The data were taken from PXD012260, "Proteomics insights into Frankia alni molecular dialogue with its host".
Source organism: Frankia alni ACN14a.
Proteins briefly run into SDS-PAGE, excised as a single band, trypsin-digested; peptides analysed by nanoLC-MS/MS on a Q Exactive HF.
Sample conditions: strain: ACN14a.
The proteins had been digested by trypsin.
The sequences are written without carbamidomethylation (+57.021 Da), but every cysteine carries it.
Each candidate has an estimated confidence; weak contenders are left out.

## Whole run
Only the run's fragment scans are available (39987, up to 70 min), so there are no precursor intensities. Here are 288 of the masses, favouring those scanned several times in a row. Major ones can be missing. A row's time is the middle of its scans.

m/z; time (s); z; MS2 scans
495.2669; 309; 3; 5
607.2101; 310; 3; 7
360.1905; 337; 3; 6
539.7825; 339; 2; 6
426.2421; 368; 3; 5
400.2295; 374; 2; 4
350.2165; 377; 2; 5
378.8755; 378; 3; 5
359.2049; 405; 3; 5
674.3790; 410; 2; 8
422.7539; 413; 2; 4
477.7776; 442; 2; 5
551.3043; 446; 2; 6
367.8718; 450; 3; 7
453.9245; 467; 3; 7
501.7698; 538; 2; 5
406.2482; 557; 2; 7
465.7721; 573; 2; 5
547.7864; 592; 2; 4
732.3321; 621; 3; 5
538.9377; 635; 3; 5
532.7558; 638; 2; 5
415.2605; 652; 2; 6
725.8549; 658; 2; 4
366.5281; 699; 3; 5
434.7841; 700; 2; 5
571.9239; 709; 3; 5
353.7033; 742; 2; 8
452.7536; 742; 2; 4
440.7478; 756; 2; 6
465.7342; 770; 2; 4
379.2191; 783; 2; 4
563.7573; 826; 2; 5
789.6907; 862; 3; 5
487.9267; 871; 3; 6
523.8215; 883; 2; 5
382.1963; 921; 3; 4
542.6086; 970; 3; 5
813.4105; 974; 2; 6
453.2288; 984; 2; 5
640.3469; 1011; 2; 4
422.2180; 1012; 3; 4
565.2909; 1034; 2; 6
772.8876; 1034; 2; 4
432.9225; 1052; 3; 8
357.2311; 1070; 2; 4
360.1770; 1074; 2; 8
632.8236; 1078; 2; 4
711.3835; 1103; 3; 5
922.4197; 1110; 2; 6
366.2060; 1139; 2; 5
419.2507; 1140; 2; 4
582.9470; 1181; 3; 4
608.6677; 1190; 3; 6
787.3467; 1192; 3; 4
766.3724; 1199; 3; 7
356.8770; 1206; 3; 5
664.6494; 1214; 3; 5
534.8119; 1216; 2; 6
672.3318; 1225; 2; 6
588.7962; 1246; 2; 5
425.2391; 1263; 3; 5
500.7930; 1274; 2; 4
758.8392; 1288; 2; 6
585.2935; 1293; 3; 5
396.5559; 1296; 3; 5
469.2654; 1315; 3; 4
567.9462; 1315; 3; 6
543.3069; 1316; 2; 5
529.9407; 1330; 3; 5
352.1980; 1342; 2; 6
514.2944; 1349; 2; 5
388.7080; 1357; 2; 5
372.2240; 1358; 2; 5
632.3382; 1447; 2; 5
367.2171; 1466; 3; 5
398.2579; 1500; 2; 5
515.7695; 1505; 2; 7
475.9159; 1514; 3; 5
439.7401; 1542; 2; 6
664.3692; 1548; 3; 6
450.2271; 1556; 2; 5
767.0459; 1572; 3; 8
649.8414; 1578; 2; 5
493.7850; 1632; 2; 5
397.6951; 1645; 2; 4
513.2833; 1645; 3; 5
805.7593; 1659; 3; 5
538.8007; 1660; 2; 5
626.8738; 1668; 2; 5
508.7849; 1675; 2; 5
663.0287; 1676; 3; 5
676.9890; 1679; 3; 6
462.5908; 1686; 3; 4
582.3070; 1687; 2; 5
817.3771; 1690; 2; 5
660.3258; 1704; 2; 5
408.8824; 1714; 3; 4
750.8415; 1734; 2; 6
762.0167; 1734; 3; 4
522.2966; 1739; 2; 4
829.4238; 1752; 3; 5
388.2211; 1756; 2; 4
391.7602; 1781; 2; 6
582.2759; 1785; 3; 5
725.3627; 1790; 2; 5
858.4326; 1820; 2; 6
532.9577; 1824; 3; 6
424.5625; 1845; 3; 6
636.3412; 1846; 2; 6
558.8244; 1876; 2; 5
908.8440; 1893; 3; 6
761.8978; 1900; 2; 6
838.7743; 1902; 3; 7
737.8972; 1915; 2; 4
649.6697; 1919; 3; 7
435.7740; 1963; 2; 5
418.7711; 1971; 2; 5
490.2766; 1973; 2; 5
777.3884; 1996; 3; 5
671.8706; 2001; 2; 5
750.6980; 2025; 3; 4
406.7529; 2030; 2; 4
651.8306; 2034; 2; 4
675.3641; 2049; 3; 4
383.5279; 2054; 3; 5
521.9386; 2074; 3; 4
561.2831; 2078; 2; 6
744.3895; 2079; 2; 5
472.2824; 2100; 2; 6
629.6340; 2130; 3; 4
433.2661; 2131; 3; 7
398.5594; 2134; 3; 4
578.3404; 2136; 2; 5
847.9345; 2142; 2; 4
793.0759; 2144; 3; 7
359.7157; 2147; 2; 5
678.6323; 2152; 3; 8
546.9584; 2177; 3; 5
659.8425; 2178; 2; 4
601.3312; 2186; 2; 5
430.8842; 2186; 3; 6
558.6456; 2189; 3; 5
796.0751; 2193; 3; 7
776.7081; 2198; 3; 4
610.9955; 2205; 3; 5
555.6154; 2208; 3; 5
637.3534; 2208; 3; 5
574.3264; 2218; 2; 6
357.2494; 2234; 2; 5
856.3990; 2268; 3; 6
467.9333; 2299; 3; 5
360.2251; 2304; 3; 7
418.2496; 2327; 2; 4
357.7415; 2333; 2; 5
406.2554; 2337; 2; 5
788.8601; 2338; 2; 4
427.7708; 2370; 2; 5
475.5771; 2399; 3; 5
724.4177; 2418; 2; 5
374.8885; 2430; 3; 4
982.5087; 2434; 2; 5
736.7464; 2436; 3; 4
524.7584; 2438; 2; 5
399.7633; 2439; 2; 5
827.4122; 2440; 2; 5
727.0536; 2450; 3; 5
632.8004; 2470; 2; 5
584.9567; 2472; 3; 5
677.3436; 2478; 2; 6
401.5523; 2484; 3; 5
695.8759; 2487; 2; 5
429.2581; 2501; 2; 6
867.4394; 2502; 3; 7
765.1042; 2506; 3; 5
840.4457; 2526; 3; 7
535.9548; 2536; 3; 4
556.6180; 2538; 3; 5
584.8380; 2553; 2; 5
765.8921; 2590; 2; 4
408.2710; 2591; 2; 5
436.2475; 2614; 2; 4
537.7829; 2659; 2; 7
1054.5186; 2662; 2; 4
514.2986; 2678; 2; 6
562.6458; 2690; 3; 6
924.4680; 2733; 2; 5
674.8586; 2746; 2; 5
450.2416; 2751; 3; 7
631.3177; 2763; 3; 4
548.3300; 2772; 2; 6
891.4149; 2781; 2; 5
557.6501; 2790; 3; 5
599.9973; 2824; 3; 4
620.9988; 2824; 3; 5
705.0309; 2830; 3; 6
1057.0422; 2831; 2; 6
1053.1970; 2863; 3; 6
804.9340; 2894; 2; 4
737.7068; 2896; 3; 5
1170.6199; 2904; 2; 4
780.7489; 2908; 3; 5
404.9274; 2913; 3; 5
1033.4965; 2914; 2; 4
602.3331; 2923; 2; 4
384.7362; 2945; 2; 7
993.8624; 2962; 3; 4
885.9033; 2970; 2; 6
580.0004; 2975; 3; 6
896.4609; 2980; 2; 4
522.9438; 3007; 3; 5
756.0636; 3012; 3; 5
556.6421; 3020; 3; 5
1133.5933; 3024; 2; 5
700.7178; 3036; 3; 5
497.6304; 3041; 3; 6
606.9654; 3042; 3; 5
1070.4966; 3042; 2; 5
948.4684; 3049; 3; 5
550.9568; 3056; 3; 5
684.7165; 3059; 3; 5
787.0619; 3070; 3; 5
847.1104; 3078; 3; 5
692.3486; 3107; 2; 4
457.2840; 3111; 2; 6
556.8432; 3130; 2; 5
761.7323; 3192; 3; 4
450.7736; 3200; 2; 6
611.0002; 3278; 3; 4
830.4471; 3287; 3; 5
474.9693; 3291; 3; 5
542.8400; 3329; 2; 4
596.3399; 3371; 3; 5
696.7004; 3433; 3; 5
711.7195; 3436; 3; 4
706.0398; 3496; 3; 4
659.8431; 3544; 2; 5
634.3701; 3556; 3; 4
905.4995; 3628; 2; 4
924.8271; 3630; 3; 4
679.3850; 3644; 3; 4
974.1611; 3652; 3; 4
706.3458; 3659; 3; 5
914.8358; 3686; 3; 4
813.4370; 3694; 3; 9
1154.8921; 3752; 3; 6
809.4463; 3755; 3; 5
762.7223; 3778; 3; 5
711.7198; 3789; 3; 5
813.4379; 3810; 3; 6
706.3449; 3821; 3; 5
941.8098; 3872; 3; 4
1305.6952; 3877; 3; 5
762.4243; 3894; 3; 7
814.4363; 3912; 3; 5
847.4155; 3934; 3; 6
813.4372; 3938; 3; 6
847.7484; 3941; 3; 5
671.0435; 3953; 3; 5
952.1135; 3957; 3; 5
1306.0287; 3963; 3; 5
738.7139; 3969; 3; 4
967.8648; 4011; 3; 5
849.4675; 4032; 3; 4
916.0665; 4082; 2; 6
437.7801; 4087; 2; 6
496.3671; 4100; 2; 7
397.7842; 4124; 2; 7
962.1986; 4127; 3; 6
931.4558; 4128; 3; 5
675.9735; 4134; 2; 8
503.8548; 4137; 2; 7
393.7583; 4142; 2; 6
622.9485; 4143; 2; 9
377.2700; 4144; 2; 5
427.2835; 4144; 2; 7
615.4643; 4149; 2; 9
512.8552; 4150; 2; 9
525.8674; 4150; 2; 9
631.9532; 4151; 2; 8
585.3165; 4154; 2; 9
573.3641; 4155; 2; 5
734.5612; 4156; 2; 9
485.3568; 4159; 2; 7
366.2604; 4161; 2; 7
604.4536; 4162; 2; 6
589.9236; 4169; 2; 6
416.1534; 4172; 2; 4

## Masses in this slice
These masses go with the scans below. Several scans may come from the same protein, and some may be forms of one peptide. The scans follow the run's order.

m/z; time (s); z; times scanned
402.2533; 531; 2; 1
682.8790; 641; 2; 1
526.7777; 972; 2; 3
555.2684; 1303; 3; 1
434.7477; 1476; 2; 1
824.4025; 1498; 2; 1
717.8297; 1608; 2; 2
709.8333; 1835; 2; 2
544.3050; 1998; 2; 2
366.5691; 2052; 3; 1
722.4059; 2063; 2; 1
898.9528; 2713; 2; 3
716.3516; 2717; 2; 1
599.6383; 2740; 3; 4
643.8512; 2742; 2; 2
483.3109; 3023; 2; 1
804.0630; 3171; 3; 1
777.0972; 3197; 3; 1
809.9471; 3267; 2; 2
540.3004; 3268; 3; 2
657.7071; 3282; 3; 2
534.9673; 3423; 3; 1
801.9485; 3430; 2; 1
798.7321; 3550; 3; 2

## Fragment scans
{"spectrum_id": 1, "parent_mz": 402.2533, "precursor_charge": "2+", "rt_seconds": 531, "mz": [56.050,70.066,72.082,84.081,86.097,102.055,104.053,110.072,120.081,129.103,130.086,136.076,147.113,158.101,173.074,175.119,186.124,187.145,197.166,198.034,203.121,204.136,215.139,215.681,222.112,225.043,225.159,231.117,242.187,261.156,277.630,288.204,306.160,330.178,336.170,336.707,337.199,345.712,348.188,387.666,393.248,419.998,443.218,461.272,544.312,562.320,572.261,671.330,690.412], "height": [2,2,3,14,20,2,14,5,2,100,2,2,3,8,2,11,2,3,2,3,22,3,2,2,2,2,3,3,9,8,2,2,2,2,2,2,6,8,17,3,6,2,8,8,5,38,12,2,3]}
Match: LKTLSGGK [99%]
Explained peaks:
- y_1, 147.113
- y_2, 204.136
- y_3, 261.156
- y_4, 348.188
- y_5, 461.272
- y_6, 562.320
- y_7, 690.412
- y_7 2+, 345.712
- b_2, 242.187
- y_1-H2O, 129.103
- y_1-NH3, 130.086
- y_2-H2O, 186.124
- y_4-H2O, 330.178
- y_6-H2O, 544.312
- y_7-H2O 2+, 336.707
- y_7-NH3 2+, 337.199
- b_2-NH3, 225.159
- parent-H2O 2+, 393.248
- Imm-K-NH3, 84.081
- Imm-L/I, 86.097

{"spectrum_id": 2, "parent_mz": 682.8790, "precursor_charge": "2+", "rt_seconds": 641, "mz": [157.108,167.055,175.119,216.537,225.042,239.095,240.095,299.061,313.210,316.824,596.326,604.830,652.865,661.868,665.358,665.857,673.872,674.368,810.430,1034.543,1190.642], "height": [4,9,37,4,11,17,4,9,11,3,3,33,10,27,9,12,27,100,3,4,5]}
Match: RREIGHGALAER [90%]
Explained peaks:
- y_1, 175.119
- y_8, 810.430
- y_11 2+, 604.830
- b_2, 313.210
- b_11, 1190.642
- y_1-H2O, 157.108
- y_10-H2O, 1034.543
- parent-H2O 2+, 673.872
- parent-NH3 2+, 674.368

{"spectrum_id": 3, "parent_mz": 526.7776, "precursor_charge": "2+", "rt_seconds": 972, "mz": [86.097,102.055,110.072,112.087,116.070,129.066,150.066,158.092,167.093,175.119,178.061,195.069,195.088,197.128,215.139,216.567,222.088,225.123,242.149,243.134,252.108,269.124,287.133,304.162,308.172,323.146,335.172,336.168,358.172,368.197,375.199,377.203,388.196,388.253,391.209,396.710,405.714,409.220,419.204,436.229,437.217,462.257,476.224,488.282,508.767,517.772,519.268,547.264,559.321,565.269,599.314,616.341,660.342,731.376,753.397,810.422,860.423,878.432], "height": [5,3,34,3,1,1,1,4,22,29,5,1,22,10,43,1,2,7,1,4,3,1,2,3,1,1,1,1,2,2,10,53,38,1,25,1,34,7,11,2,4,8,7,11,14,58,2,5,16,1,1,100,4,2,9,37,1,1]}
Against scan 2, the neutral mass is about 312.20 Da lighter. Shared peaks include scan 2's y_1 and y_8. Moved by the same mass: that scan's b_11 to 878.432 (b_9 here).
Match: EIGHGALAER [99%]
Explained peaks:
- y_1, 175.119
- y_2, 304.162
- y_3, 375.199
- y_4, 488.282
- y_5, 559.321
- y_6, 616.341
- y_7, 753.397
- y_7 2+, 377.203
- y_8, 810.422
- y_8 2+, 405.714
- y_9 2+, 462.257
- b_2, 243.134
- b_4, 437.217
- b_6, 565.269
- b_9, 878.432
- y_1-NH3, 158.092
- y_2-NH3, 287.133
- y_3-NH3, 358.172
- y_6-NH3, 599.314
- y_7-H2O 2+, 368.197
- y_8-H2O 2+, 396.710
- b_2-H2O, 225.123
- b_4-H2O, 419.204
- b_5-H2O, 476.224
- b_6-H2O, 547.264
- b_7-H2O, 660.342
- b_8-H2O, 731.376
- b_9-H2O, 860.423
- a_1, 102.055
- a_2, 215.139
- a_4, 409.220
- parent-H2O 2+, 517.772
- internal-GA, 129.066
- internal-GH-CO, 167.093
- internal-GH, 195.088
- internal-GAL, 242.149
- internal-GHG, 252.108
- internal-IGH, 308.172
- internal-GHGA, 323.146
- Imm-L/I, 86.097
- Imm-H, 110.072
- Imm-R-NH3, 112.087

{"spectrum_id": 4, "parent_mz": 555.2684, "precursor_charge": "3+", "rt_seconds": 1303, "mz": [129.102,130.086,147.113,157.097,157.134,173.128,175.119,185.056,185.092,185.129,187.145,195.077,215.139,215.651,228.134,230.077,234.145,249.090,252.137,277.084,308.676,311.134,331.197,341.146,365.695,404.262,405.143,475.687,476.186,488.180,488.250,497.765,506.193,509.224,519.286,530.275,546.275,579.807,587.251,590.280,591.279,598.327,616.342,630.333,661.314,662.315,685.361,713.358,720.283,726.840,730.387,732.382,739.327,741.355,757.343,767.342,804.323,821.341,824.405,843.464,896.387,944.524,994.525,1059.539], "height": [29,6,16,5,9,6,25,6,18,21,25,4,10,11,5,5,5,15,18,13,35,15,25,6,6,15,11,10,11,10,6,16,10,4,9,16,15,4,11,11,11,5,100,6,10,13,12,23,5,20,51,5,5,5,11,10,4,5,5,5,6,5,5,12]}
Match: M(ox)EQTVDTLNPDRTK [99%]
Explained peaks:
- y_1, 147.113
- y_3, 404.262
- y_4, 519.286
- y_5, 616.342
- y_5 2+, 308.676
- y_6, 730.387
- y_6 2+, 365.695
- y_7, 843.464
- y_8, 944.524
- y_9, 1059.539
- y_9 2+, 530.275
- y_10 2+, 579.807
- y_11 2+, 630.333
- b_2, 277.084
- b_3, 405.143
- b_4, 506.193
- b_6, 720.283
- b_7, 821.341
- y_1-H2O, 129.102
- y_1-NH3, 130.086
- y_5-H2O, 598.327
- y_6-NH3, 713.358
- y_12-H2O 2+, 685.361
- b_3-CH4SO, 341.146
- b_4-H2O, 488.180
- b_5-H2O, 587.251
- b_7-NH3, 804.323
- a_2, 249.090
- internal-TL-CO, 187.145
- internal-TL, 215.139
- internal-LN, 228.134

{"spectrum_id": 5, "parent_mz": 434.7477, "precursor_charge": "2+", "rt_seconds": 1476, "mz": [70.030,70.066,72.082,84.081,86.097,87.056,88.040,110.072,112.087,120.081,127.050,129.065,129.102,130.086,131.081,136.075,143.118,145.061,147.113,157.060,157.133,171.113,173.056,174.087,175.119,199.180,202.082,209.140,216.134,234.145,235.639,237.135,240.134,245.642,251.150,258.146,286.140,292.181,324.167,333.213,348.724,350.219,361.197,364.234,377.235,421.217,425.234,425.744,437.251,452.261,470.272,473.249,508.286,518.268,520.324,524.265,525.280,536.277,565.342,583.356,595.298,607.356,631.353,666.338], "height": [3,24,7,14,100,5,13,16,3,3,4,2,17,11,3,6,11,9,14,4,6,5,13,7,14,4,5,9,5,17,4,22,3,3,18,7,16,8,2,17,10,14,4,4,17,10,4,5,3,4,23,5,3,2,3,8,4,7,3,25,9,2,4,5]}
Match: DGLLHVSK [99%]
Explained peaks:
- y_1, 147.113
- y_2, 234.145
- y_3, 333.213
- y_4, 470.272
- y_4 2+, 235.639
- y_5, 583.356
- y_5 2+, 292.181
- y_6 2+, 348.724
- y_7 2+, 377.235
- b_2, 173.056
- b_3, 286.140
- b_5, 536.277
- y_1-H2O, 129.102
- y_1-NH3, 130.086
- y_2-H2O, 216.134
- y_4-H2O, 452.261
- y_5-H2O, 565.342
- b_5-H2O, 518.268
- a_1, 88.040
- a_2, 145.061
- a_3, 258.146
- a_5, 508.286
- parent-H2O 2+, 425.744
- internal-GL-CO, 143.118
- internal-GL, 171.113
- internal-HV-CO, 209.140
- internal-HV, 237.135
- internal-LH, 251.150
- internal-HVS, 324.167
- internal-LHV, 350.219
- internal-LLH, 364.234
- internal-LHVS, 437.251
- Imm-V, 72.082
- Imm-K-NH3, 84.081
- Imm-L/I, 86.097
- Imm-H, 110.072

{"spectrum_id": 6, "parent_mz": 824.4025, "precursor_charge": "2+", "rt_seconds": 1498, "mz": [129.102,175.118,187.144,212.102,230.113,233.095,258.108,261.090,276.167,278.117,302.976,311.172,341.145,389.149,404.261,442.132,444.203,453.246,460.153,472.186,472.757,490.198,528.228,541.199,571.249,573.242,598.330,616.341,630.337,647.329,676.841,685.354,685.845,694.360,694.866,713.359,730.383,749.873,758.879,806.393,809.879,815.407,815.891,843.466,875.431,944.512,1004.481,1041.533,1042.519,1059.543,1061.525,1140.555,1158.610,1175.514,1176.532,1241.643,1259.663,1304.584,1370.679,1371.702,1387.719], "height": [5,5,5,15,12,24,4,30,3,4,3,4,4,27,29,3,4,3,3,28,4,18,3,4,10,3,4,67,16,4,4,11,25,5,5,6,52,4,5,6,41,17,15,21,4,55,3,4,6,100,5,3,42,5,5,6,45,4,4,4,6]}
Relative to scan 4, this peptide measures about 15.99 Da lighter. Recurring here: that scan's y_3, y_5, y_6, y_7, y_8, y_9 and y_11 2+. Shifted by that mass: that scan's b_2 to 261.090, b_3 to 389.149, b_4 to 490.198.
Match: MEQTVDTLNPDRTK [99%]
Explained peaks:
- y_3, 404.261
- y_5, 616.341
- y_6, 730.383
- y_7, 843.466
- y_8, 944.512
- y_8 2+, 472.757
- y_9, 1059.543
- y_10, 1158.610
- y_11, 1259.663
- y_11 2+, 630.337
- y_12, 1387.719
- y_12 2+, 694.360
- y_13 2+, 758.879
- b_2, 261.090
- b_3, 389.149
- b_4, 490.198
- y_1-H2O, 129.102
- y_5-H2O, 598.330
- y_6-NH3, 713.359
- y_9-H2O, 1041.533
- y_9-NH3, 1042.519
- y_11-H2O, 1241.643
- y_12-NH3, 1370.679
- y_12-H2O 2+, 685.354
- y_12-NH3 2+, 685.845
- y_13-H2O 2+, 749.873
- b_4-H2O, 472.186
- b_5-H2O, 571.249
- a_2, 233.095
- parent-H2O 2+, 815.407
- parent-NH3 2+, 815.891
- internal-NP, 212.102
- internal-QT, 230.113
- internal-EQ, 258.108
- y_12 2+ isotope, 694.866

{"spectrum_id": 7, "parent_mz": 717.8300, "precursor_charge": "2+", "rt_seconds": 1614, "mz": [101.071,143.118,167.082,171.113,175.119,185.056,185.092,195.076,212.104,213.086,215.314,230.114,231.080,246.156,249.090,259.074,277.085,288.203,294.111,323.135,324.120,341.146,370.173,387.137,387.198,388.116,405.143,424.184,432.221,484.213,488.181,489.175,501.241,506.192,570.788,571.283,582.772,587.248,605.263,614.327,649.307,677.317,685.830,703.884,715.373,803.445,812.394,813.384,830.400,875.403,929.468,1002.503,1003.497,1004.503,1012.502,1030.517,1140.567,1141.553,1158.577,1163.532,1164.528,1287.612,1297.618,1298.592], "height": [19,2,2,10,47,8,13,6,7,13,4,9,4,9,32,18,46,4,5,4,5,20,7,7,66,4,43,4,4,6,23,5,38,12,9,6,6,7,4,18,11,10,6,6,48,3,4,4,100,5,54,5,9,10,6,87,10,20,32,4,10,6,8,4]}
Relative to scan 4, this peptide measures about 229.14 Da lighter. Recurring here: that scan's b_2, b_3 and b_4. Shifted by that mass: scan 4's y_3 to 175.119 (y_1 here), y_5 to 387.198 (y_3 here), y_6 to 501.241 (y_4 here), y_7 to 614.327 (y_5 here), y_8 to 715.373 (y_6 here).
Match: M(ox)EQTVDTLNPDR [99%]
Explained peaks:
- y_1, 175.119
- y_3, 387.198
- y_4, 501.241
- y_5, 614.327
- y_6, 715.373
- y_7, 830.400
- y_8, 929.468
- y_9, 1030.517
- y_10, 1158.577
- y_11, 1287.612
- b_2, 277.085
- b_3, 405.143
- b_4, 506.192
- b_5, 605.263
- y_3-NH3, 370.173
- y_4-NH3, 484.213
- y_7-H2O, 812.394
- y_9-H2O, 1012.502
- y_10-H2O, 1140.567
- y_10-NH3, 1141.553
- y_10-H2O 2+, 570.788
- y_10-NH3 2+, 571.283
- b_2-CH4SO, 213.086
- b_2-H2O, 259.074
- b_3-CH4SO, 341.146
- b_3-H2O, 387.137
- b_3-NH3, 388.116
- b_4-H2O, 488.181
- b_5-H2O, 587.248
- a_2, 249.090
- parent-CH4SO 2+, 685.830
- internal-NP, 212.104
- internal-QT, 230.114
- Imm-Q, 101.071

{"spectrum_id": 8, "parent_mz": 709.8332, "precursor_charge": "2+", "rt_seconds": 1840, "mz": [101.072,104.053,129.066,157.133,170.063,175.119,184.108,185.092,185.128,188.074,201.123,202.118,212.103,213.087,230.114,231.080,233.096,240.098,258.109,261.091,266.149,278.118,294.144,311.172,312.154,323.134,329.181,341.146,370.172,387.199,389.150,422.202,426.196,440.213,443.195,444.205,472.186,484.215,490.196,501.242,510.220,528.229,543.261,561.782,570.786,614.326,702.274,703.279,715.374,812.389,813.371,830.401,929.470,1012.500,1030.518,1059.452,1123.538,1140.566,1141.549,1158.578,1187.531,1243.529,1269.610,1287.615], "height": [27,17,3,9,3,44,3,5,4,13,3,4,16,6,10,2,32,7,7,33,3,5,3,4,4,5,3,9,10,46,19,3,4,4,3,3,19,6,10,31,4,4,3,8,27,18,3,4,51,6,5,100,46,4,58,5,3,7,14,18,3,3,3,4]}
Against scan 7, the neutral mass is about 15.99 Da lighter. Shared peaks include that scan's y_4, y_5, y_6, y_7, y_8, y_9, y_10 and y_11. Moved by the same mass: scan 7's b_2 to 261.091, b_3 to 389.150, b_4 to 490.196.
Match: MEQTVDTLNPDR [99%]
Explained peaks:
- y_1, 175.119
- y_3, 387.199
- y_4, 501.242
- y_5, 614.326
- y_6, 715.374
- y_7, 830.401
- y_8, 929.470
- y_9, 1030.518
- y_10, 1158.578
- y_11, 1287.615
- b_2, 261.091
- b_3, 389.150
- b_4, 490.196
- y_3-NH3, 370.172
- y_4-NH3, 484.215
- y_7-H2O, 812.389
- y_7-NH3, 813.371
- y_9-H2O, 1012.500
- y_10-H2O, 1140.566
- y_10-NH3, 1141.549
- y_10-H2O 2+, 570.786
- y_11-H2O, 1269.610
- b_4-H2O, 472.186
- a_2, 233.096
- internal-NP-CO, 184.108
- internal-PD-CO, 185.092
- internal-TV, 201.123
- internal-QT-CO, 202.118
- internal-NP, 212.103
- internal-PD, 213.087
- internal-QT, 230.114
- internal-EQ-H2O, 240.098
- internal-EQ, 258.109
- internal-QTV-H2O, 311.172
- internal-QTV, 329.181
- internal-LNPD, 440.213
- Imm-Q, 101.072
- Imm-M, 104.053

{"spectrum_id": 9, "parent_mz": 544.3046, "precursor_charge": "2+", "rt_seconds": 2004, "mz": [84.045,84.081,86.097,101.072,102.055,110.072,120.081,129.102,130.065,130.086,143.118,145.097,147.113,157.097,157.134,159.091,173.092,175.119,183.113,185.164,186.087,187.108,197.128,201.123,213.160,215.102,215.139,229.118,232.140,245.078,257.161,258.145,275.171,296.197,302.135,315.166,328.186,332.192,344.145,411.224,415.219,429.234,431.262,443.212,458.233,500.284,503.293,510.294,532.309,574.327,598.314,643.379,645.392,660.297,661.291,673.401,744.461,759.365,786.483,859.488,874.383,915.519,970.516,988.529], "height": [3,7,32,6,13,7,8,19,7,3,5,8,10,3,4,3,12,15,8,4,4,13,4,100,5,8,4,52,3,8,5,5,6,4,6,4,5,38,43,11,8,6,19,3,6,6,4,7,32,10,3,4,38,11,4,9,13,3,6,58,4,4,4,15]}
Match: VEDVLTVGQK [99%]
Explained peaks:
- y_1, 147.113
- y_2, 275.171
- y_3, 332.192
- y_4, 431.262
- y_5, 532.309
- y_6, 645.392
- y_7, 744.461
- y_8, 859.488
- y_9, 988.529
- b_2, 229.118
- b_3, 344.145
- b_4, 443.212
- y_1-H2O, 129.102
- y_1-NH3, 130.086
- y_2-H2O, 257.161
- y_2-NH3, 258.145
- y_3-NH3, 315.166
- y_9-H2O, 970.516
- a_2, 201.123
- a_4, 415.219
- internal-VG, 157.097
- internal-VL-CO, 185.164
- internal-GQ, 186.087
- internal-DV-CO, 187.108
- internal-LT-H2O, 197.128
- internal-VL, 213.160
- internal-DV, 215.102
- internal-LT, 215.139
- internal-ED, 245.078
- internal-DVL, 328.186
- internal-DVLT, 429.234
- Imm-E-H2O, 84.045
- Imm-K-NH3, 84.081
- Imm-L/I, 86.097
- Imm-Q, 101.072
- Imm-E, 102.055
Likely interfering peptide: SKQSLVLDVDSPEGR (3+), giving y_1 175.119, y_2 232.140, y_4 458.233, b_6 643.379, y_6 660.297, y_7 759.365

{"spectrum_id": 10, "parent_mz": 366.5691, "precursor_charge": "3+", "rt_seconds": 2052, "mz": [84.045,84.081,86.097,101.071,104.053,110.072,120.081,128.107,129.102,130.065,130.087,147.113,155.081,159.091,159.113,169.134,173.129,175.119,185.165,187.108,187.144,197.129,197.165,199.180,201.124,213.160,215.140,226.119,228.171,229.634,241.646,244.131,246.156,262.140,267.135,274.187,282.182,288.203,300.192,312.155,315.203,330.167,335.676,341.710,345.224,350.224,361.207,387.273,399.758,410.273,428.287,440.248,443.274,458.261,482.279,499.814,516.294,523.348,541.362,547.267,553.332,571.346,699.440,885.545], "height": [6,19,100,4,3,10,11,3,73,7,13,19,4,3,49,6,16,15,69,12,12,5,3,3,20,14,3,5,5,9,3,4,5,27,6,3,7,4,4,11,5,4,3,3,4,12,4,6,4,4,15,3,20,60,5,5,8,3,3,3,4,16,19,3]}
Match: VISVKIPVDK [99%]
Explained peaks:
- y_1, 147.113
- y_2, 262.140
- y_3, 361.207
- y_4, 458.261
- y_4 2+, 229.634
- y_5, 571.346
- y_6, 699.440
- y_6 2+, 350.224
- y_7 2+, 399.758
- y_8, 885.545
- y_8 2+, 443.274
- y_9 2+, 499.814
- b_2, 213.160
- b_3, 300.192
- y_1-H2O, 129.102
- y_1-NH3, 130.087
- y_2-H2O, 244.131
- y_4-H2O, 440.248
- y_5-H2O, 553.332
- y_6-NH3 2+, 341.710
- b_3-H2O, 282.182
- b_8-NH3 2+, 410.273
- a_2, 185.165
- internal-SV-CO, 159.113
- internal-PV-CO, 169.134
- internal-IS-CO, 173.129
- internal-SV, 187.108
- internal-PV, 197.129
- internal-IS, 201.124
- internal-VK, 228.171
- internal-PVD, 312.155
- internal-SVK, 315.203
- internal-ISVK, 428.287
- Imm-K-NH3, 84.081
- Imm-L/I, 86.097

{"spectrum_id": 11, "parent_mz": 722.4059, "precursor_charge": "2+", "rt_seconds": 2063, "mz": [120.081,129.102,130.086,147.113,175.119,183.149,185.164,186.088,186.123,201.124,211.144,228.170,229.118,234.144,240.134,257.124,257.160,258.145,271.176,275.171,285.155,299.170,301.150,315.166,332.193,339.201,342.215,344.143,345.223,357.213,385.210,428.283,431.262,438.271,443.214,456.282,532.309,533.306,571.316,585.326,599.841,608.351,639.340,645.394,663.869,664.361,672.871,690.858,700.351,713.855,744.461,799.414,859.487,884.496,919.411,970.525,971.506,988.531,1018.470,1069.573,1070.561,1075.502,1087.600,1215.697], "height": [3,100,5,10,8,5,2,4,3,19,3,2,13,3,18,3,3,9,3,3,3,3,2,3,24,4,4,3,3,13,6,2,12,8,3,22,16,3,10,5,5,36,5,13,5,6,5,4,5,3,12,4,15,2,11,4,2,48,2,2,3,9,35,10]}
Relative to scan 9, this peptide measures about 356.20 Da heavier. Recurring here: scan 9's y_2, y_3, y_4, y_5, y_6, y_7, y_8 and y_9. Moved by the same mass: scan 9's b_3 to 700.351 (b_6 here), b_4 to 799.414 (b_7 here).
Match: VEKVEDVLTVGQK [99%]
Explained peaks:
- y_1, 147.113
- y_2, 275.171
- y_3, 332.193
- y_4, 431.262
- y_5, 532.309
- y_6, 645.394
- y_7, 744.461
- y_8, 859.487
- y_9, 988.531
- y_10, 1087.600
- y_11, 1215.697
- y_11 2+, 608.351
- y_12 2+, 672.871
- b_2, 229.118
- b_3, 357.213
- b_4, 456.282
- b_5, 585.326
- b_6, 700.351
- b_7, 799.414
- y_1-H2O, 129.102
- y_1-NH3, 130.086
- y_2-H2O, 257.160
- y_2-NH3, 258.145
- y_3-NH3, 315.166
- y_9-H2O, 970.525
- y_9-NH3, 971.506
- y_11-NH3 2+, 599.841
- y_12-H2O 2+, 663.869
- y_12-NH3 2+, 664.361
- b_3-H2O, 339.201
- b_4-H2O, 438.271
- a_2, 201.124
- a_4, 428.283
- internal-GQ, 186.088
- internal-KV, 228.170
- internal-VGQ, 285.155
- internal-VED, 344.143
- internal-VEDV, 443.214

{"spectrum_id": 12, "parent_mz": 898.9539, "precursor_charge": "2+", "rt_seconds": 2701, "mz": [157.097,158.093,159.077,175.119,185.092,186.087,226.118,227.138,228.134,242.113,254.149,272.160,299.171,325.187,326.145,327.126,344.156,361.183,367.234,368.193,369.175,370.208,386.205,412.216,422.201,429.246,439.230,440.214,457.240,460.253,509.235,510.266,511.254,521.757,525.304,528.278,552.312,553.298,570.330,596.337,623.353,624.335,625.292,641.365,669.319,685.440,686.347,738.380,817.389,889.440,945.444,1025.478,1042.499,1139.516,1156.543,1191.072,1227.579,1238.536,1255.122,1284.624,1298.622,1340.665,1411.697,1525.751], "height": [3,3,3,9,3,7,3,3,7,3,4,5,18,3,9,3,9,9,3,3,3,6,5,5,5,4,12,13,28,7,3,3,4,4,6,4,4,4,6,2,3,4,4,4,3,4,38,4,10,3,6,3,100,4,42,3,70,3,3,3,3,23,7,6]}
Match: SAINAIANPQMPEVGER [99%]
Explained peaks:
- y_1, 175.119
- y_3, 361.183
- y_4, 460.253
- y_6, 686.347
- y_7, 817.389
- y_8, 945.444
- y_9, 1042.499
- y_9 2+, 521.757
- y_10, 1156.543
- y_11, 1227.579
- y_12, 1340.665
- y_13, 1411.697
- y_14, 1525.751
- b_2, 159.077
- b_3, 272.160
- b_4, 386.205
- b_5, 457.240
- b_6, 570.330
- b_7, 641.365
- y_1-NH3, 158.093
- y_3-NH3, 344.156
- y_6-NH3, 669.319
- y_9-NH3, 1025.478
- y_10-NH3, 1139.516
- b_3-H2O, 254.149
- b_4-H2O, 368.193
- b_4-NH3, 369.175
- b_5-H2O, 439.230
- b_5-NH3, 440.214
- b_6-H2O, 552.312
- b_6-NH3, 553.298
- b_7-H2O, 623.353
- b_7-NH3, 624.335
- b_8-NH3, 738.380
- a_5, 429.246
- internal-VG, 157.097
- internal-NA, 186.087
- internal-PQ, 226.118
- internal-IN, 228.134
- internal-AIN, 299.171
- internal-AINA, 370.208

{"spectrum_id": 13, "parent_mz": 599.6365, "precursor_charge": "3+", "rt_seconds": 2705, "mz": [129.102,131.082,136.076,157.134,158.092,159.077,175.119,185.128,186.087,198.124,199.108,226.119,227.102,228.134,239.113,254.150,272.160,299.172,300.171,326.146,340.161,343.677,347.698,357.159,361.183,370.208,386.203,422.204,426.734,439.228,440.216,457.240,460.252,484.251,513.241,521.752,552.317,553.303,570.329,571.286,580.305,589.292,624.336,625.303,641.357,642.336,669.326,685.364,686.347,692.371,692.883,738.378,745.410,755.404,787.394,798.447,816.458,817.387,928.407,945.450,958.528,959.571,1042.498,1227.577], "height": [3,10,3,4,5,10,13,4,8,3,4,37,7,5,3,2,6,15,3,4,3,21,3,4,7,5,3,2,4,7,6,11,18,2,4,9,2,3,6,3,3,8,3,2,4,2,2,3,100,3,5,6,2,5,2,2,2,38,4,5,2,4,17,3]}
Same neutral mass as scan 12, at another charge and at about the same time. Shared peaks include that scan's y_3, y_4, y_6, y_7, y_8, y_9, y_9 2+ and y_11.
Match: SAINAIANPQMPEVGER [99%]
Explained peaks:
- y_1, 175.119
- y_3, 361.183
- y_4, 460.252
- y_5, 589.292
- y_6, 686.347
- y_6 2+, 343.677
- y_7, 817.387
- y_8, 945.450
- y_9, 1042.498
- y_9 2+, 521.752
- y_11, 1227.577
- b_2, 159.077
- b_3, 272.160
- b_4, 386.203
- b_5, 457.240
- b_6, 570.329
- b_7, 641.357
- b_8, 755.404
- y_1-NH3, 158.092
- y_5-H2O, 571.286
- y_6-NH3, 669.326
- y_9-NH3 2+, 513.241
- b_3-H2O, 254.150
- b_5-H2O, 439.228
- b_5-NH3, 440.216
- b_6-H2O, 552.317
- b_6-NH3, 553.303
- b_7-NH3, 624.336
- b_8-NH3, 738.378
- a_2, 131.082
- internal-AI-CO, 157.134
- internal-AI, 185.128
- internal-NA, 186.087
- internal-PQ-CO, 198.124
- internal-PE-CO, 199.108
- internal-PQ, 226.119
- internal-PE, 227.102
- internal-IN, 228.134
- internal-AIN, 299.172
- internal-NPQ, 340.161
- internal-PQM, 357.159
- internal-AINA, 370.208

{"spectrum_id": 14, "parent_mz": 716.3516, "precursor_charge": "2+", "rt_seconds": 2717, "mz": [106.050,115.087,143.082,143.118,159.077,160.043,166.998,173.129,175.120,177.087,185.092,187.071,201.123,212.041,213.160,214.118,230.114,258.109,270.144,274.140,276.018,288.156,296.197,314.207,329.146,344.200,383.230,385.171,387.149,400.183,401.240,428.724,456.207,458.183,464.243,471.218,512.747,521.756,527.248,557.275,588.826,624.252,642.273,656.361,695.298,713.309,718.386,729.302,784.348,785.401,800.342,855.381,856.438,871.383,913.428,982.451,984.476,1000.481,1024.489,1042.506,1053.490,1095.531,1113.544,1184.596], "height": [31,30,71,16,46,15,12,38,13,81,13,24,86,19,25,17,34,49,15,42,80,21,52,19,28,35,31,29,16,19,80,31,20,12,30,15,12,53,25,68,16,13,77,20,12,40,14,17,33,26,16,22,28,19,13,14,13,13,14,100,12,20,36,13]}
Match: ISLSPSAEAADAAAAS [99%]
Explained peaks:
- y_1, 106.050
- y_2, 177.087
- b_2, 201.123
- b_3, 314.207
- b_4, 401.240
- b_7, 656.361
- b_8, 785.401
- b_9, 856.438
- b_11, 1042.506
- b_12, 1113.544
- y_2-H2O, 159.077
- y_3-H2O, 230.114
- b_3-H2O, 296.197
- b_4-H2O, 383.230
- b_11-H2O, 1024.489
- b_12-H2O, 1095.531
- a_2, 173.129
- internal-AAA, 214.118
- internal-AAD, 258.109
- internal-SLS-H2O, 270.144
- internal-SLS, 288.156
- internal-AADA, 329.146
- internal-PSAE, 385.171
- internal-EAAD, 387.149
- internal-PSAEA, 456.207
- internal-PSAEAA, 527.248

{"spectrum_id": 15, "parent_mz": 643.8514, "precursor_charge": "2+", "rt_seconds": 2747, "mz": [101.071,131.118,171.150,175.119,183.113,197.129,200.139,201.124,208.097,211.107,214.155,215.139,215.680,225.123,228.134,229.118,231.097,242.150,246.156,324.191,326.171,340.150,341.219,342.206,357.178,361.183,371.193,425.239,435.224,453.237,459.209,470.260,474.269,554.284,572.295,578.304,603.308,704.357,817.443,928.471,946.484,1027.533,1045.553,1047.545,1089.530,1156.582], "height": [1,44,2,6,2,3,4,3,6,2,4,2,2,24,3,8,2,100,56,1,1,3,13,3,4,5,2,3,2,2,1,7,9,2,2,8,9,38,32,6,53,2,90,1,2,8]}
Match: LQVEITEIDAR [99%]
Explained peaks:
- y_1, 175.119
- y_2, 246.156
- y_3, 361.183
- y_4, 474.269
- y_5, 603.308
- y_6, 704.357
- y_7, 817.443
- y_8, 946.484
- y_9, 1045.553
- b_2, 242.150
- b_3, 341.219
- b_4, 470.260
- y_8-H2O, 928.471
- y_9-H2O, 1027.533
- y_10-NH3, 1156.582
- y_10-H2O 2+, 578.304
- b_2-NH3, 225.123
- b_3-NH3, 324.191
- b_4-NH3, 453.237
- a_2, 214.155
- internal-IT-H2O, 197.129
- internal-QV-CO, 200.139
- internal-VE-CO, 201.124
- internal-VE-H2O, 211.107
- internal-IT, 215.139
- internal-QV, 228.134
- internal-VE, 229.118
- internal-TE, 231.097
- internal-QVE, 357.178
- internal-TEID, 459.209
- Imm-Q, 101.071

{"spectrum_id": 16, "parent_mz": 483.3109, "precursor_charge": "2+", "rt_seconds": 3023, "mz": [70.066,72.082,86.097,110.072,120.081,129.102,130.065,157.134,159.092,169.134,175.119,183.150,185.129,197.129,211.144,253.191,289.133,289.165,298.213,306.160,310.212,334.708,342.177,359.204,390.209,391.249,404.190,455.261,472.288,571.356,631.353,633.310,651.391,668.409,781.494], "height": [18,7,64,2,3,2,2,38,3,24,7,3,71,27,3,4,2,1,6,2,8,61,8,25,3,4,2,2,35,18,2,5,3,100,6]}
Match: ALLPVLPSR [99%]
Explained peaks:
- y_1, 175.119
- y_3, 359.204
- y_4, 472.288
- y_5, 571.356
- y_6, 668.409
- y_6 2+, 334.708
- y_7, 781.494
- y_7 2+, 391.249
- b_2, 185.129
- b_3, 298.213
- y_3-NH3, 342.177
- y_4-NH3, 455.261
- a_2, 157.134
- internal-PV-CO, 169.134
- internal-LP-CO, 183.150
- internal-PV, 197.129
- internal-LP, 211.144
- internal-LPV, 310.212
- Imm-P, 70.066
- Imm-V, 72.082
- Imm-L/I, 86.097

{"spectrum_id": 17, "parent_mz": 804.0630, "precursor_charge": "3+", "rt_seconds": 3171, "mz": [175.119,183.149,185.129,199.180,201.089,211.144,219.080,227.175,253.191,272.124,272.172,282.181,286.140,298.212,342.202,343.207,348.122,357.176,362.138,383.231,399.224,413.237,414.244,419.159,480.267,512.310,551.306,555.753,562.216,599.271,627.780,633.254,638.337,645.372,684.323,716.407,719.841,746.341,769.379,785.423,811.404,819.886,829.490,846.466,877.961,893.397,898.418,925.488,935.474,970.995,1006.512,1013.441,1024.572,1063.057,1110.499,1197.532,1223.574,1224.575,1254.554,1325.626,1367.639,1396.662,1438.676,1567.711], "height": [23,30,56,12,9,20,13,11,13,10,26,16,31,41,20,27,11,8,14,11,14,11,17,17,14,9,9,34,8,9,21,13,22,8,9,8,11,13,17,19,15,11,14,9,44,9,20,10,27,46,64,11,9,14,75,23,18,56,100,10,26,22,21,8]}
Match: LAILDVM(ox)AEAIGSPDEMSAHAPR [99%]
Explained peaks:
- y_1, 175.119
- y_2, 272.172
- y_3, 343.207
- y_4, 480.267
- y_5, 551.306
- y_6, 638.337
- y_7, 769.379
- y_8, 898.418
- y_9, 1013.441
- y_10, 1110.499
- y_10 2+, 555.753
- y_11, 1197.532
- y_11 2+, 599.271
- y_12, 1254.554
- y_12 2+, 627.780
- y_13, 1367.639
- y_13 2+, 684.323
- y_14, 1438.676
- y_14 2+, 719.841
- y_15, 1567.711
- y_16 2+, 819.886
- y_17 2+, 893.397
- b_2, 185.129
- b_3, 298.212
- internal-IL-CO, 199.180
- internal-AE, 201.089
- internal-M(ox)A, 219.080
- internal-IL, 227.175
- internal-AEA, 272.124
- internal-ILD, 342.202
- internal-M(ox)AE, 348.122
- internal-DVM(ox), 362.138
- internal-AILD, 413.237
- internal-M(ox)AEA, 419.159

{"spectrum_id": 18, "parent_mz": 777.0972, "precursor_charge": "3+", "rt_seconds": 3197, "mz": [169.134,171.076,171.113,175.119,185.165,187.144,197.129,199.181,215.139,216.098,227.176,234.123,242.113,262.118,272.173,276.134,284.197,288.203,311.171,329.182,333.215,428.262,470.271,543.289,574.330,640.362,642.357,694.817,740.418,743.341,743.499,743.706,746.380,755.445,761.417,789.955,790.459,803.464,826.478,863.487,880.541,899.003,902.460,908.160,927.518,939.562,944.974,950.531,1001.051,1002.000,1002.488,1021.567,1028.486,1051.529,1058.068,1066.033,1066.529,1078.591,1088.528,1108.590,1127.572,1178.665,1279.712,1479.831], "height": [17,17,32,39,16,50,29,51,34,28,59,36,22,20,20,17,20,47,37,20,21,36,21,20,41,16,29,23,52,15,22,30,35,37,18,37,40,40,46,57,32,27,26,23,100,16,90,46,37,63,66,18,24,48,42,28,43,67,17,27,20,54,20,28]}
Match: ITNFGAFVSLTPGRDGLLHVSK [99%]
Explained peaks:
- y_3, 333.215
- y_4, 470.271
- y_11, 1178.665
- y_12, 1279.712
- y_12 2+, 640.362
- y_14, 1479.831
- y_14 2+, 740.418
- y_15 2+, 789.955
- y_16 2+, 863.487
- y_17 2+, 899.003
- y_18 2+, 927.518
- y_19 2+, 1001.051
- y_20 2+, 1058.068
- y_21 2+, 1108.590
- b_2, 215.139
- b_3, 329.182
- b_2-H2O, 197.129
- b_3-H2O, 311.171
- a_2, 187.144
- internal-FGA, 276.134
- internal-GLL, 284.197
- y_15 2+ isotope, 790.459

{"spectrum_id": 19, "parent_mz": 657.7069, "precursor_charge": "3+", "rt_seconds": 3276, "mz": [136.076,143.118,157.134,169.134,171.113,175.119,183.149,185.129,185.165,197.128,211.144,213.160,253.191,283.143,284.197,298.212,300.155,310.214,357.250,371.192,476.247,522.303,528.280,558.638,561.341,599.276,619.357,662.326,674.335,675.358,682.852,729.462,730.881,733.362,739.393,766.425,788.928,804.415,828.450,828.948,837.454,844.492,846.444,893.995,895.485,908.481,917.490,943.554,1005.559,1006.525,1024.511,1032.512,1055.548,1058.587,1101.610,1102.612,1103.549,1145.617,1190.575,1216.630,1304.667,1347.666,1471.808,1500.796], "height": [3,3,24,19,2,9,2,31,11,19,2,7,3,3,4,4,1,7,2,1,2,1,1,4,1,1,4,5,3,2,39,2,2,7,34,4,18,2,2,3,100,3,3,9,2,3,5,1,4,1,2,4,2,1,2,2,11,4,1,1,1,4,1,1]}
Compared with scan 16, this peptide measures about 1005.49 Da heavier. The peaks in common include scan 16's b_2, b_3 and y_1. Shifted by that mass, divided by the ion's charge: that scan's y_6 2+ to 837.454 (y_14 2+ here), y_7 2+ to 893.995 (y_15 2+ here).
Match: ALLPVLPSREEFPYAIR [99%]
Explained peaks:
- y_1, 175.119
- y_4, 522.303
- y_5, 619.357
- y_6, 766.425
- y_8, 1024.511
- y_11 2+, 682.852
- y_12 2+, 739.393
- y_13 2+, 788.928
- y_14 2+, 837.454
- y_14 3+, 558.638
- y_15 2+, 893.995
- b_2, 185.129
- b_3, 298.212
- y_11-NH3, 1347.666
- y_11-NH3 2+, 674.335
- y_12-NH3 2+, 730.881
- y_14-H2O 2+, 828.450
- y_14-NH3 2+, 828.948
- a_2, 157.134
- internal-PV-CO, 169.134
- internal-LP-CO, 183.149
- internal-VL-CO, 185.165
- internal-PV, 197.128
- internal-LP, 211.144
- internal-VL, 213.160
- internal-LPV, 310.214
- internal-PSREE, 599.276
- Imm-Y, 136.076
Likely interfering peptide: AVSDVDSLIAAVR (2+), giving b_2 171.113, y_7 729.462, y_8 844.492, y_9 943.554, y_10 1058.587, y_11 1145.617

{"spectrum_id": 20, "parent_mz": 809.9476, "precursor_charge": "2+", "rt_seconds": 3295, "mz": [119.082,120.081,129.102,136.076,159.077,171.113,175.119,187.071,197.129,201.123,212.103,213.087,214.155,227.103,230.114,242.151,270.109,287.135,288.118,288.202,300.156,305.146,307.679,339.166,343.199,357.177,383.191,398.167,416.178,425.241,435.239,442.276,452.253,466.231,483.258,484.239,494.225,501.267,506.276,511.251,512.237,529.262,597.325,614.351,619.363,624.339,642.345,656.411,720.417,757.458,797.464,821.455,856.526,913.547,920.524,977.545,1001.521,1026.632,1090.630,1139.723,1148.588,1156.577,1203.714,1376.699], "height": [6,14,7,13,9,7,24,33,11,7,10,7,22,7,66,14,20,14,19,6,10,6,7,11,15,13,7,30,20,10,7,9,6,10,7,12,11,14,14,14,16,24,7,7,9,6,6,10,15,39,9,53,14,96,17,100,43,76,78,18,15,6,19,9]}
Match: GETQILGVTTLAM(ox)LR [99%]
Explained peaks:
- y_1, 175.119
- y_2, 288.202
- y_3, 435.239
- y_4, 506.276
- y_5, 619.363
- y_7, 821.455
- y_8, 920.524
- y_9, 977.545
- y_10, 1090.630
- y_11, 1203.714
- b_2, 187.071
- b_3, 288.118
- b_4, 416.178
- b_5, 529.262
- b_6, 642.345
- y_4-CH4SO, 442.276
- y_6-CH4SO, 656.411
- y_7-CH4SO, 757.458
- y_8-CH4SO, 856.526
- y_8-NH3 2+, 452.253
- y_9-CH4SO, 913.547
- y_10-CH4SO, 1026.632
- y_11-CH4SO, 1139.723
- b_3-H2O, 270.109
- b_4-H2O, 398.167
- b_5-H2O, 511.251
- b_5-NH3, 512.237
- b_6-H2O, 624.339
- a_2, 159.077
- a_5, 501.267
- a_6, 614.351
- internal-LG, 171.113
- internal-VT, 201.123
- internal-TQ-H2O, 212.103
- internal-QI-CO, 214.155
- internal-TQ, 230.114
- internal-QI, 242.151
- internal-TQI, 343.199

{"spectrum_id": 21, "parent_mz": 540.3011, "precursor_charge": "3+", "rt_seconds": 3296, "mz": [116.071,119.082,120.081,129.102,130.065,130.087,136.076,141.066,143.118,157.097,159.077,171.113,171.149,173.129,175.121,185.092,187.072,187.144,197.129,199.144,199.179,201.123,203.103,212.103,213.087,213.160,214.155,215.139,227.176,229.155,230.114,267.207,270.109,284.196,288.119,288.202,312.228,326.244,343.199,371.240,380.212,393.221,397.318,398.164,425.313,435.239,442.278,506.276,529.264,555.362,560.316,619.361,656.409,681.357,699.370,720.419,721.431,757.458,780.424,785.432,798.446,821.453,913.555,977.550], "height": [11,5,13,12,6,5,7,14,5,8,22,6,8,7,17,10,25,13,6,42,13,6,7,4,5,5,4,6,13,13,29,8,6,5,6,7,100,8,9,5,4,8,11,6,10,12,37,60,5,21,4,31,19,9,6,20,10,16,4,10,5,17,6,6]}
The same neutral mass as scan 20, at another charge and at about the same time. The peaks in common include that scan's b_5, y_1, y_2, y_3, y_4, y_5, y_7 and y_9.
Match: GETQILGVTTLAM(ox)LR [99%]
Explained peaks:
- y_1, 175.121
- y_2, 288.202
- y_3, 435.239
- y_4, 506.276
- y_5, 619.361
- y_6, 720.419
- y_7, 821.453
- y_9, 977.550
- b_2, 187.072
- b_3, 288.119
- b_5, 529.264
- b_7, 699.370
- b_8, 798.446
- y_3-CH4SO, 371.240
- y_4-CH4SO, 442.278
- y_5-CH4SO, 555.362
- y_6-CH4SO, 656.409
- y_7-CH4SO, 757.458
- y_9-CH4SO, 913.555
- b_3-H2O, 270.109
- b_4-H2O, 398.164
- b_7-H2O, 681.357
- b_8-H2O, 780.424
- a_2, 159.077
- internal-ILG, 284.196
- internal-TQI, 343.199

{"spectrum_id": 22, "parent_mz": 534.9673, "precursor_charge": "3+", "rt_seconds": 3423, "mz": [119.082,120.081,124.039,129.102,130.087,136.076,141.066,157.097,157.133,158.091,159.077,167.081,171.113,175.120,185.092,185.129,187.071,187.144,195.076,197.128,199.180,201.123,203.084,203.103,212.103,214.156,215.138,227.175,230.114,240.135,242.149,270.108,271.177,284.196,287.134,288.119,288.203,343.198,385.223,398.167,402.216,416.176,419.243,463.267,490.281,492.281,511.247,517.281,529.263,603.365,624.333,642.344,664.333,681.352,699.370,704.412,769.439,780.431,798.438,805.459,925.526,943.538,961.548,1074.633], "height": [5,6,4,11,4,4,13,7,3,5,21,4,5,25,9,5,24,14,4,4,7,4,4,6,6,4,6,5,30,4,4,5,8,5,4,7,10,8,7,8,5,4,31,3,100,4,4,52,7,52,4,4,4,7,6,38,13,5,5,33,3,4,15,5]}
Compared with scan 20, this peptide measures about 16.00 Da lighter. The peaks in common include scan 20's b_2, b_3, b_4, b_5, b_6, y_1 and y_2. Shifted by that mass: that scan's y_3 to 419.243, y_4 to 490.281, y_5 to 603.365, y_7 to 805.459, y_9 to 961.548.
Match: GETQILGVTTLAMLR [99%]
Explained peaks:
- y_1, 175.120
- y_2, 288.203
- y_3, 419.243
- y_4, 490.281
- y_5, 603.365
- y_6, 704.412
- y_7, 805.459
- y_9, 961.548
- y_10, 1074.633
- b_2, 187.071
- b_3, 288.119
- b_4, 416.176
- b_5, 529.263
- b_6, 642.344
- b_7, 699.370
- b_8, 798.438
- y_1-NH3, 158.091
- y_2-NH3, 271.177
- y_3-NH3, 402.216
- y_9-H2O, 943.538
- b_3-H2O, 270.108
- b_4-H2O, 398.167
- b_5-H2O, 511.247
- b_6-H2O, 624.333
- b_7-H2O, 681.352
- b_8-H2O, 780.431
- a_2, 159.077
- internal-GV-CO, 129.102
- internal-GV, 157.097
- internal-LA-CO, 157.133
- internal-LG, 171.113
- internal-TT-H2O, 185.092
- internal-LA, 185.129
- internal-TL-CO, 187.144
- internal-TL-H2O, 197.128
- internal-IL-CO, 199.180
- internal-VT, 201.123
- internal-AM, 203.084
- internal-TT, 203.103
- internal-TQ-H2O, 212.103
- internal-QI-CO, 214.156
- internal-TL, 215.138
- internal-IL, 227.175
- internal-TQ, 230.114
- internal-QI, 242.149
- internal-ILG, 284.196
- internal-TQI, 343.198

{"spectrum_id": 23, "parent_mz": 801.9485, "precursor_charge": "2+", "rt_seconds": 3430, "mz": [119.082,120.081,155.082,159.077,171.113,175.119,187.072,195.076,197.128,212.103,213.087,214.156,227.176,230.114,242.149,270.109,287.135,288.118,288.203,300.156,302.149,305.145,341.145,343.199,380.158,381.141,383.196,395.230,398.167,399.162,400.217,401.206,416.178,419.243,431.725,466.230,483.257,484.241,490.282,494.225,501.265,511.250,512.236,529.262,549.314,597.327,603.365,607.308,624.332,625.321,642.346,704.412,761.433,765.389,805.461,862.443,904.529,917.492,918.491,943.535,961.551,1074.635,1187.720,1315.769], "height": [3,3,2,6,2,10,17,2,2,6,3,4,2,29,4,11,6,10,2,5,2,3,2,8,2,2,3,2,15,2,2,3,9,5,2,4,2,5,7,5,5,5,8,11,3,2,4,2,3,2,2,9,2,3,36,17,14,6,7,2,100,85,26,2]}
The same neutral mass as scan 22, at another charge and at about the same time. Recurring here: that scan's y_2, y_3, y_4, y_5, y_6, y_7, y_9 and y_10.
Match: GETQILGVTTLAMLR [99%]
Explained peaks:
- y_1, 175.119
- y_2, 288.203
- y_3, 419.243
- y_4, 490.282
- y_5, 603.365
- y_6, 704.412
- y_7, 805.461
- y_8, 904.529
- y_9, 961.551
- y_10, 1074.635
- y_11, 1187.720
- y_12, 1315.769
- b_2, 187.072
- b_3, 288.118
- b_4, 416.178
- b_5, 529.262
- b_6, 642.346
- y_9-H2O, 943.535
- b_3-H2O, 270.109
- b_4-H2O, 398.167
- b_5-H2O, 511.250
- b_5-NH3, 512.236
- b_6-H2O, 624.332
- b_6-NH3, 625.321
- a_2, 159.077
- a_5, 501.265
- internal-LG, 171.113
- internal-TQ-H2O, 212.103
- internal-QI-CO, 214.156
- internal-IL, 227.176
- internal-TQ, 230.114
- internal-QI, 242.149
- internal-TQI, 343.199

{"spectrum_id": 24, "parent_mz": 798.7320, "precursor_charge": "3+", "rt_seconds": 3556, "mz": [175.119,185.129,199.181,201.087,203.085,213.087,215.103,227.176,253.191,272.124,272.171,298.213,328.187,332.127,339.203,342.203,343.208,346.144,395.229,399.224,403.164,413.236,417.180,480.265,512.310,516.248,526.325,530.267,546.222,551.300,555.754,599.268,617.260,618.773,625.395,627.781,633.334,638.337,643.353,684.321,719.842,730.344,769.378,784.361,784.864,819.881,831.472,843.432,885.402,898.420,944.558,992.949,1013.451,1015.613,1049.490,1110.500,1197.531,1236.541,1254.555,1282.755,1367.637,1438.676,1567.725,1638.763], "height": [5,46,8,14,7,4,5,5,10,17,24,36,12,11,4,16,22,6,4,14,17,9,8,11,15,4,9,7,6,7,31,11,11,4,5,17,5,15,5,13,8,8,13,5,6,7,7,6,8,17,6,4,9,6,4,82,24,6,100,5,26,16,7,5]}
Relative to scan 17, the neutral mass is about 15.99 Da lighter. The peaks in common include that scan's y_12, y_12 2+, y_13, y_13 2+, y_14, y_14 2+, y_15 and y_16 2+. Moved by the same mass, divided by the ion's charge: scan 17's y_17 2+ to 885.402.
Match: LAILDVMAEAIGSPDEMSAHAPR [99%]
Explained peaks:
- y_1, 175.119
- y_2, 272.171
- y_3, 343.208
- y_4, 480.265
- y_5, 551.300
- y_6, 638.337
- y_7, 769.378
- y_8, 898.420
- y_9, 1013.451
- y_10, 1110.500
- y_10 2+, 555.754
- y_11, 1197.531
- y_11 2+, 599.268
- y_12, 1254.555
- y_12 2+, 627.781
- y_13, 1367.637
- y_13 2+, 684.321
- y_14, 1438.676
- y_14 2+, 719.842
- y_15, 1567.725
- y_15 2+, 784.361
- y_16, 1638.763
- y_16 2+, 819.881
- y_17 2+, 885.402
- b_2, 185.129
- b_3, 298.213
- b_5, 526.325
- b_6, 625.395
- y_12-H2O, 1236.541
- y_12-H2O 2+, 618.773
- internal-IL-CO, 199.181
- internal-AE, 201.087
- internal-MA, 203.085
- internal-PD, 213.087
- internal-DV, 215.103
- internal-IL, 227.176
- internal-AEA, 272.124
- internal-LDV, 328.187
- internal-MAE, 332.127
- internal-ILD, 342.203
- internal-DVM, 346.144
- internal-MAEA, 403.164
- internal-DVMA, 417.180
- y_15 2+ isotope, 784.864

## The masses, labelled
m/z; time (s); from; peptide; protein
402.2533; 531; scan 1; LKTLSGGK; pnp
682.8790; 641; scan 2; RREIGHGALAER; pnp
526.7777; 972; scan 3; EIGHGALAER; pnp
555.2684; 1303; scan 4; M(ox)EQTVDTLNPDRTK; pnp
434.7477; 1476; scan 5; DGLLHVSK; pnp
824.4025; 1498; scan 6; MEQTVDTLNPDRTK; pnp
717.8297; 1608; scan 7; M(ox)EQTVDTLNPDR; pnp
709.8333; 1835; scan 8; MEQTVDTLNPDR; pnp
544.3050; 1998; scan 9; VEDVLTVGQK; pnp
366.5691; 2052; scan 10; VISVKIPVDK; pnp
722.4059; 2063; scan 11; VEKVEDVLTVGQK; pnp
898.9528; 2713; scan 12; SAINAIANPQMPEVGER; pnp
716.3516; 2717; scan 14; ISLSPSAEAADAAAAS; pnp
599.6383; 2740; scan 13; SAINAIANPQMPEVGER; pnp
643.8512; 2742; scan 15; LQVEITEIDAR; pnp
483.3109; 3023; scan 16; ALLPVLPSR; pnp
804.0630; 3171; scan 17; LAILDVM(ox)AEAIGSPDEMSAHAPR; pnp
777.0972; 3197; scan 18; ITNFGAFVSLTPGRDGLLHVSK; pnp
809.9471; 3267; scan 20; GETQILGVTTLAM(ox)LR; pnp
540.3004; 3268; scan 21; GETQILGVTTLAM(ox)LR; pnp
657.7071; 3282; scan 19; ALLPVLPSREEFPYAIR; pnp
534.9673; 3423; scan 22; GETQILGVTTLAMLR; pnp
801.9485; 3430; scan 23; GETQILGVTTLAMLR; pnp
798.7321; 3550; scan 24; LAILDVMAEAIGSPDEMSAHAPR; pnp

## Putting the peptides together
- Scans 1, 2, 3, 4, 5, 6, 7, 8, 9, 10, 11, 12, 13, 14, 15, 16, 17, 18, 19, 20, 21, 22, 23 and 24: 17 peptides of Polyribonucleotide nucleotidyltransferase (pnp, Q0RDT1). These scans cover residues 370-398, 422-450, 555-587, 633-649, 657-686, 688-711 and 714-729 of its 729 residues.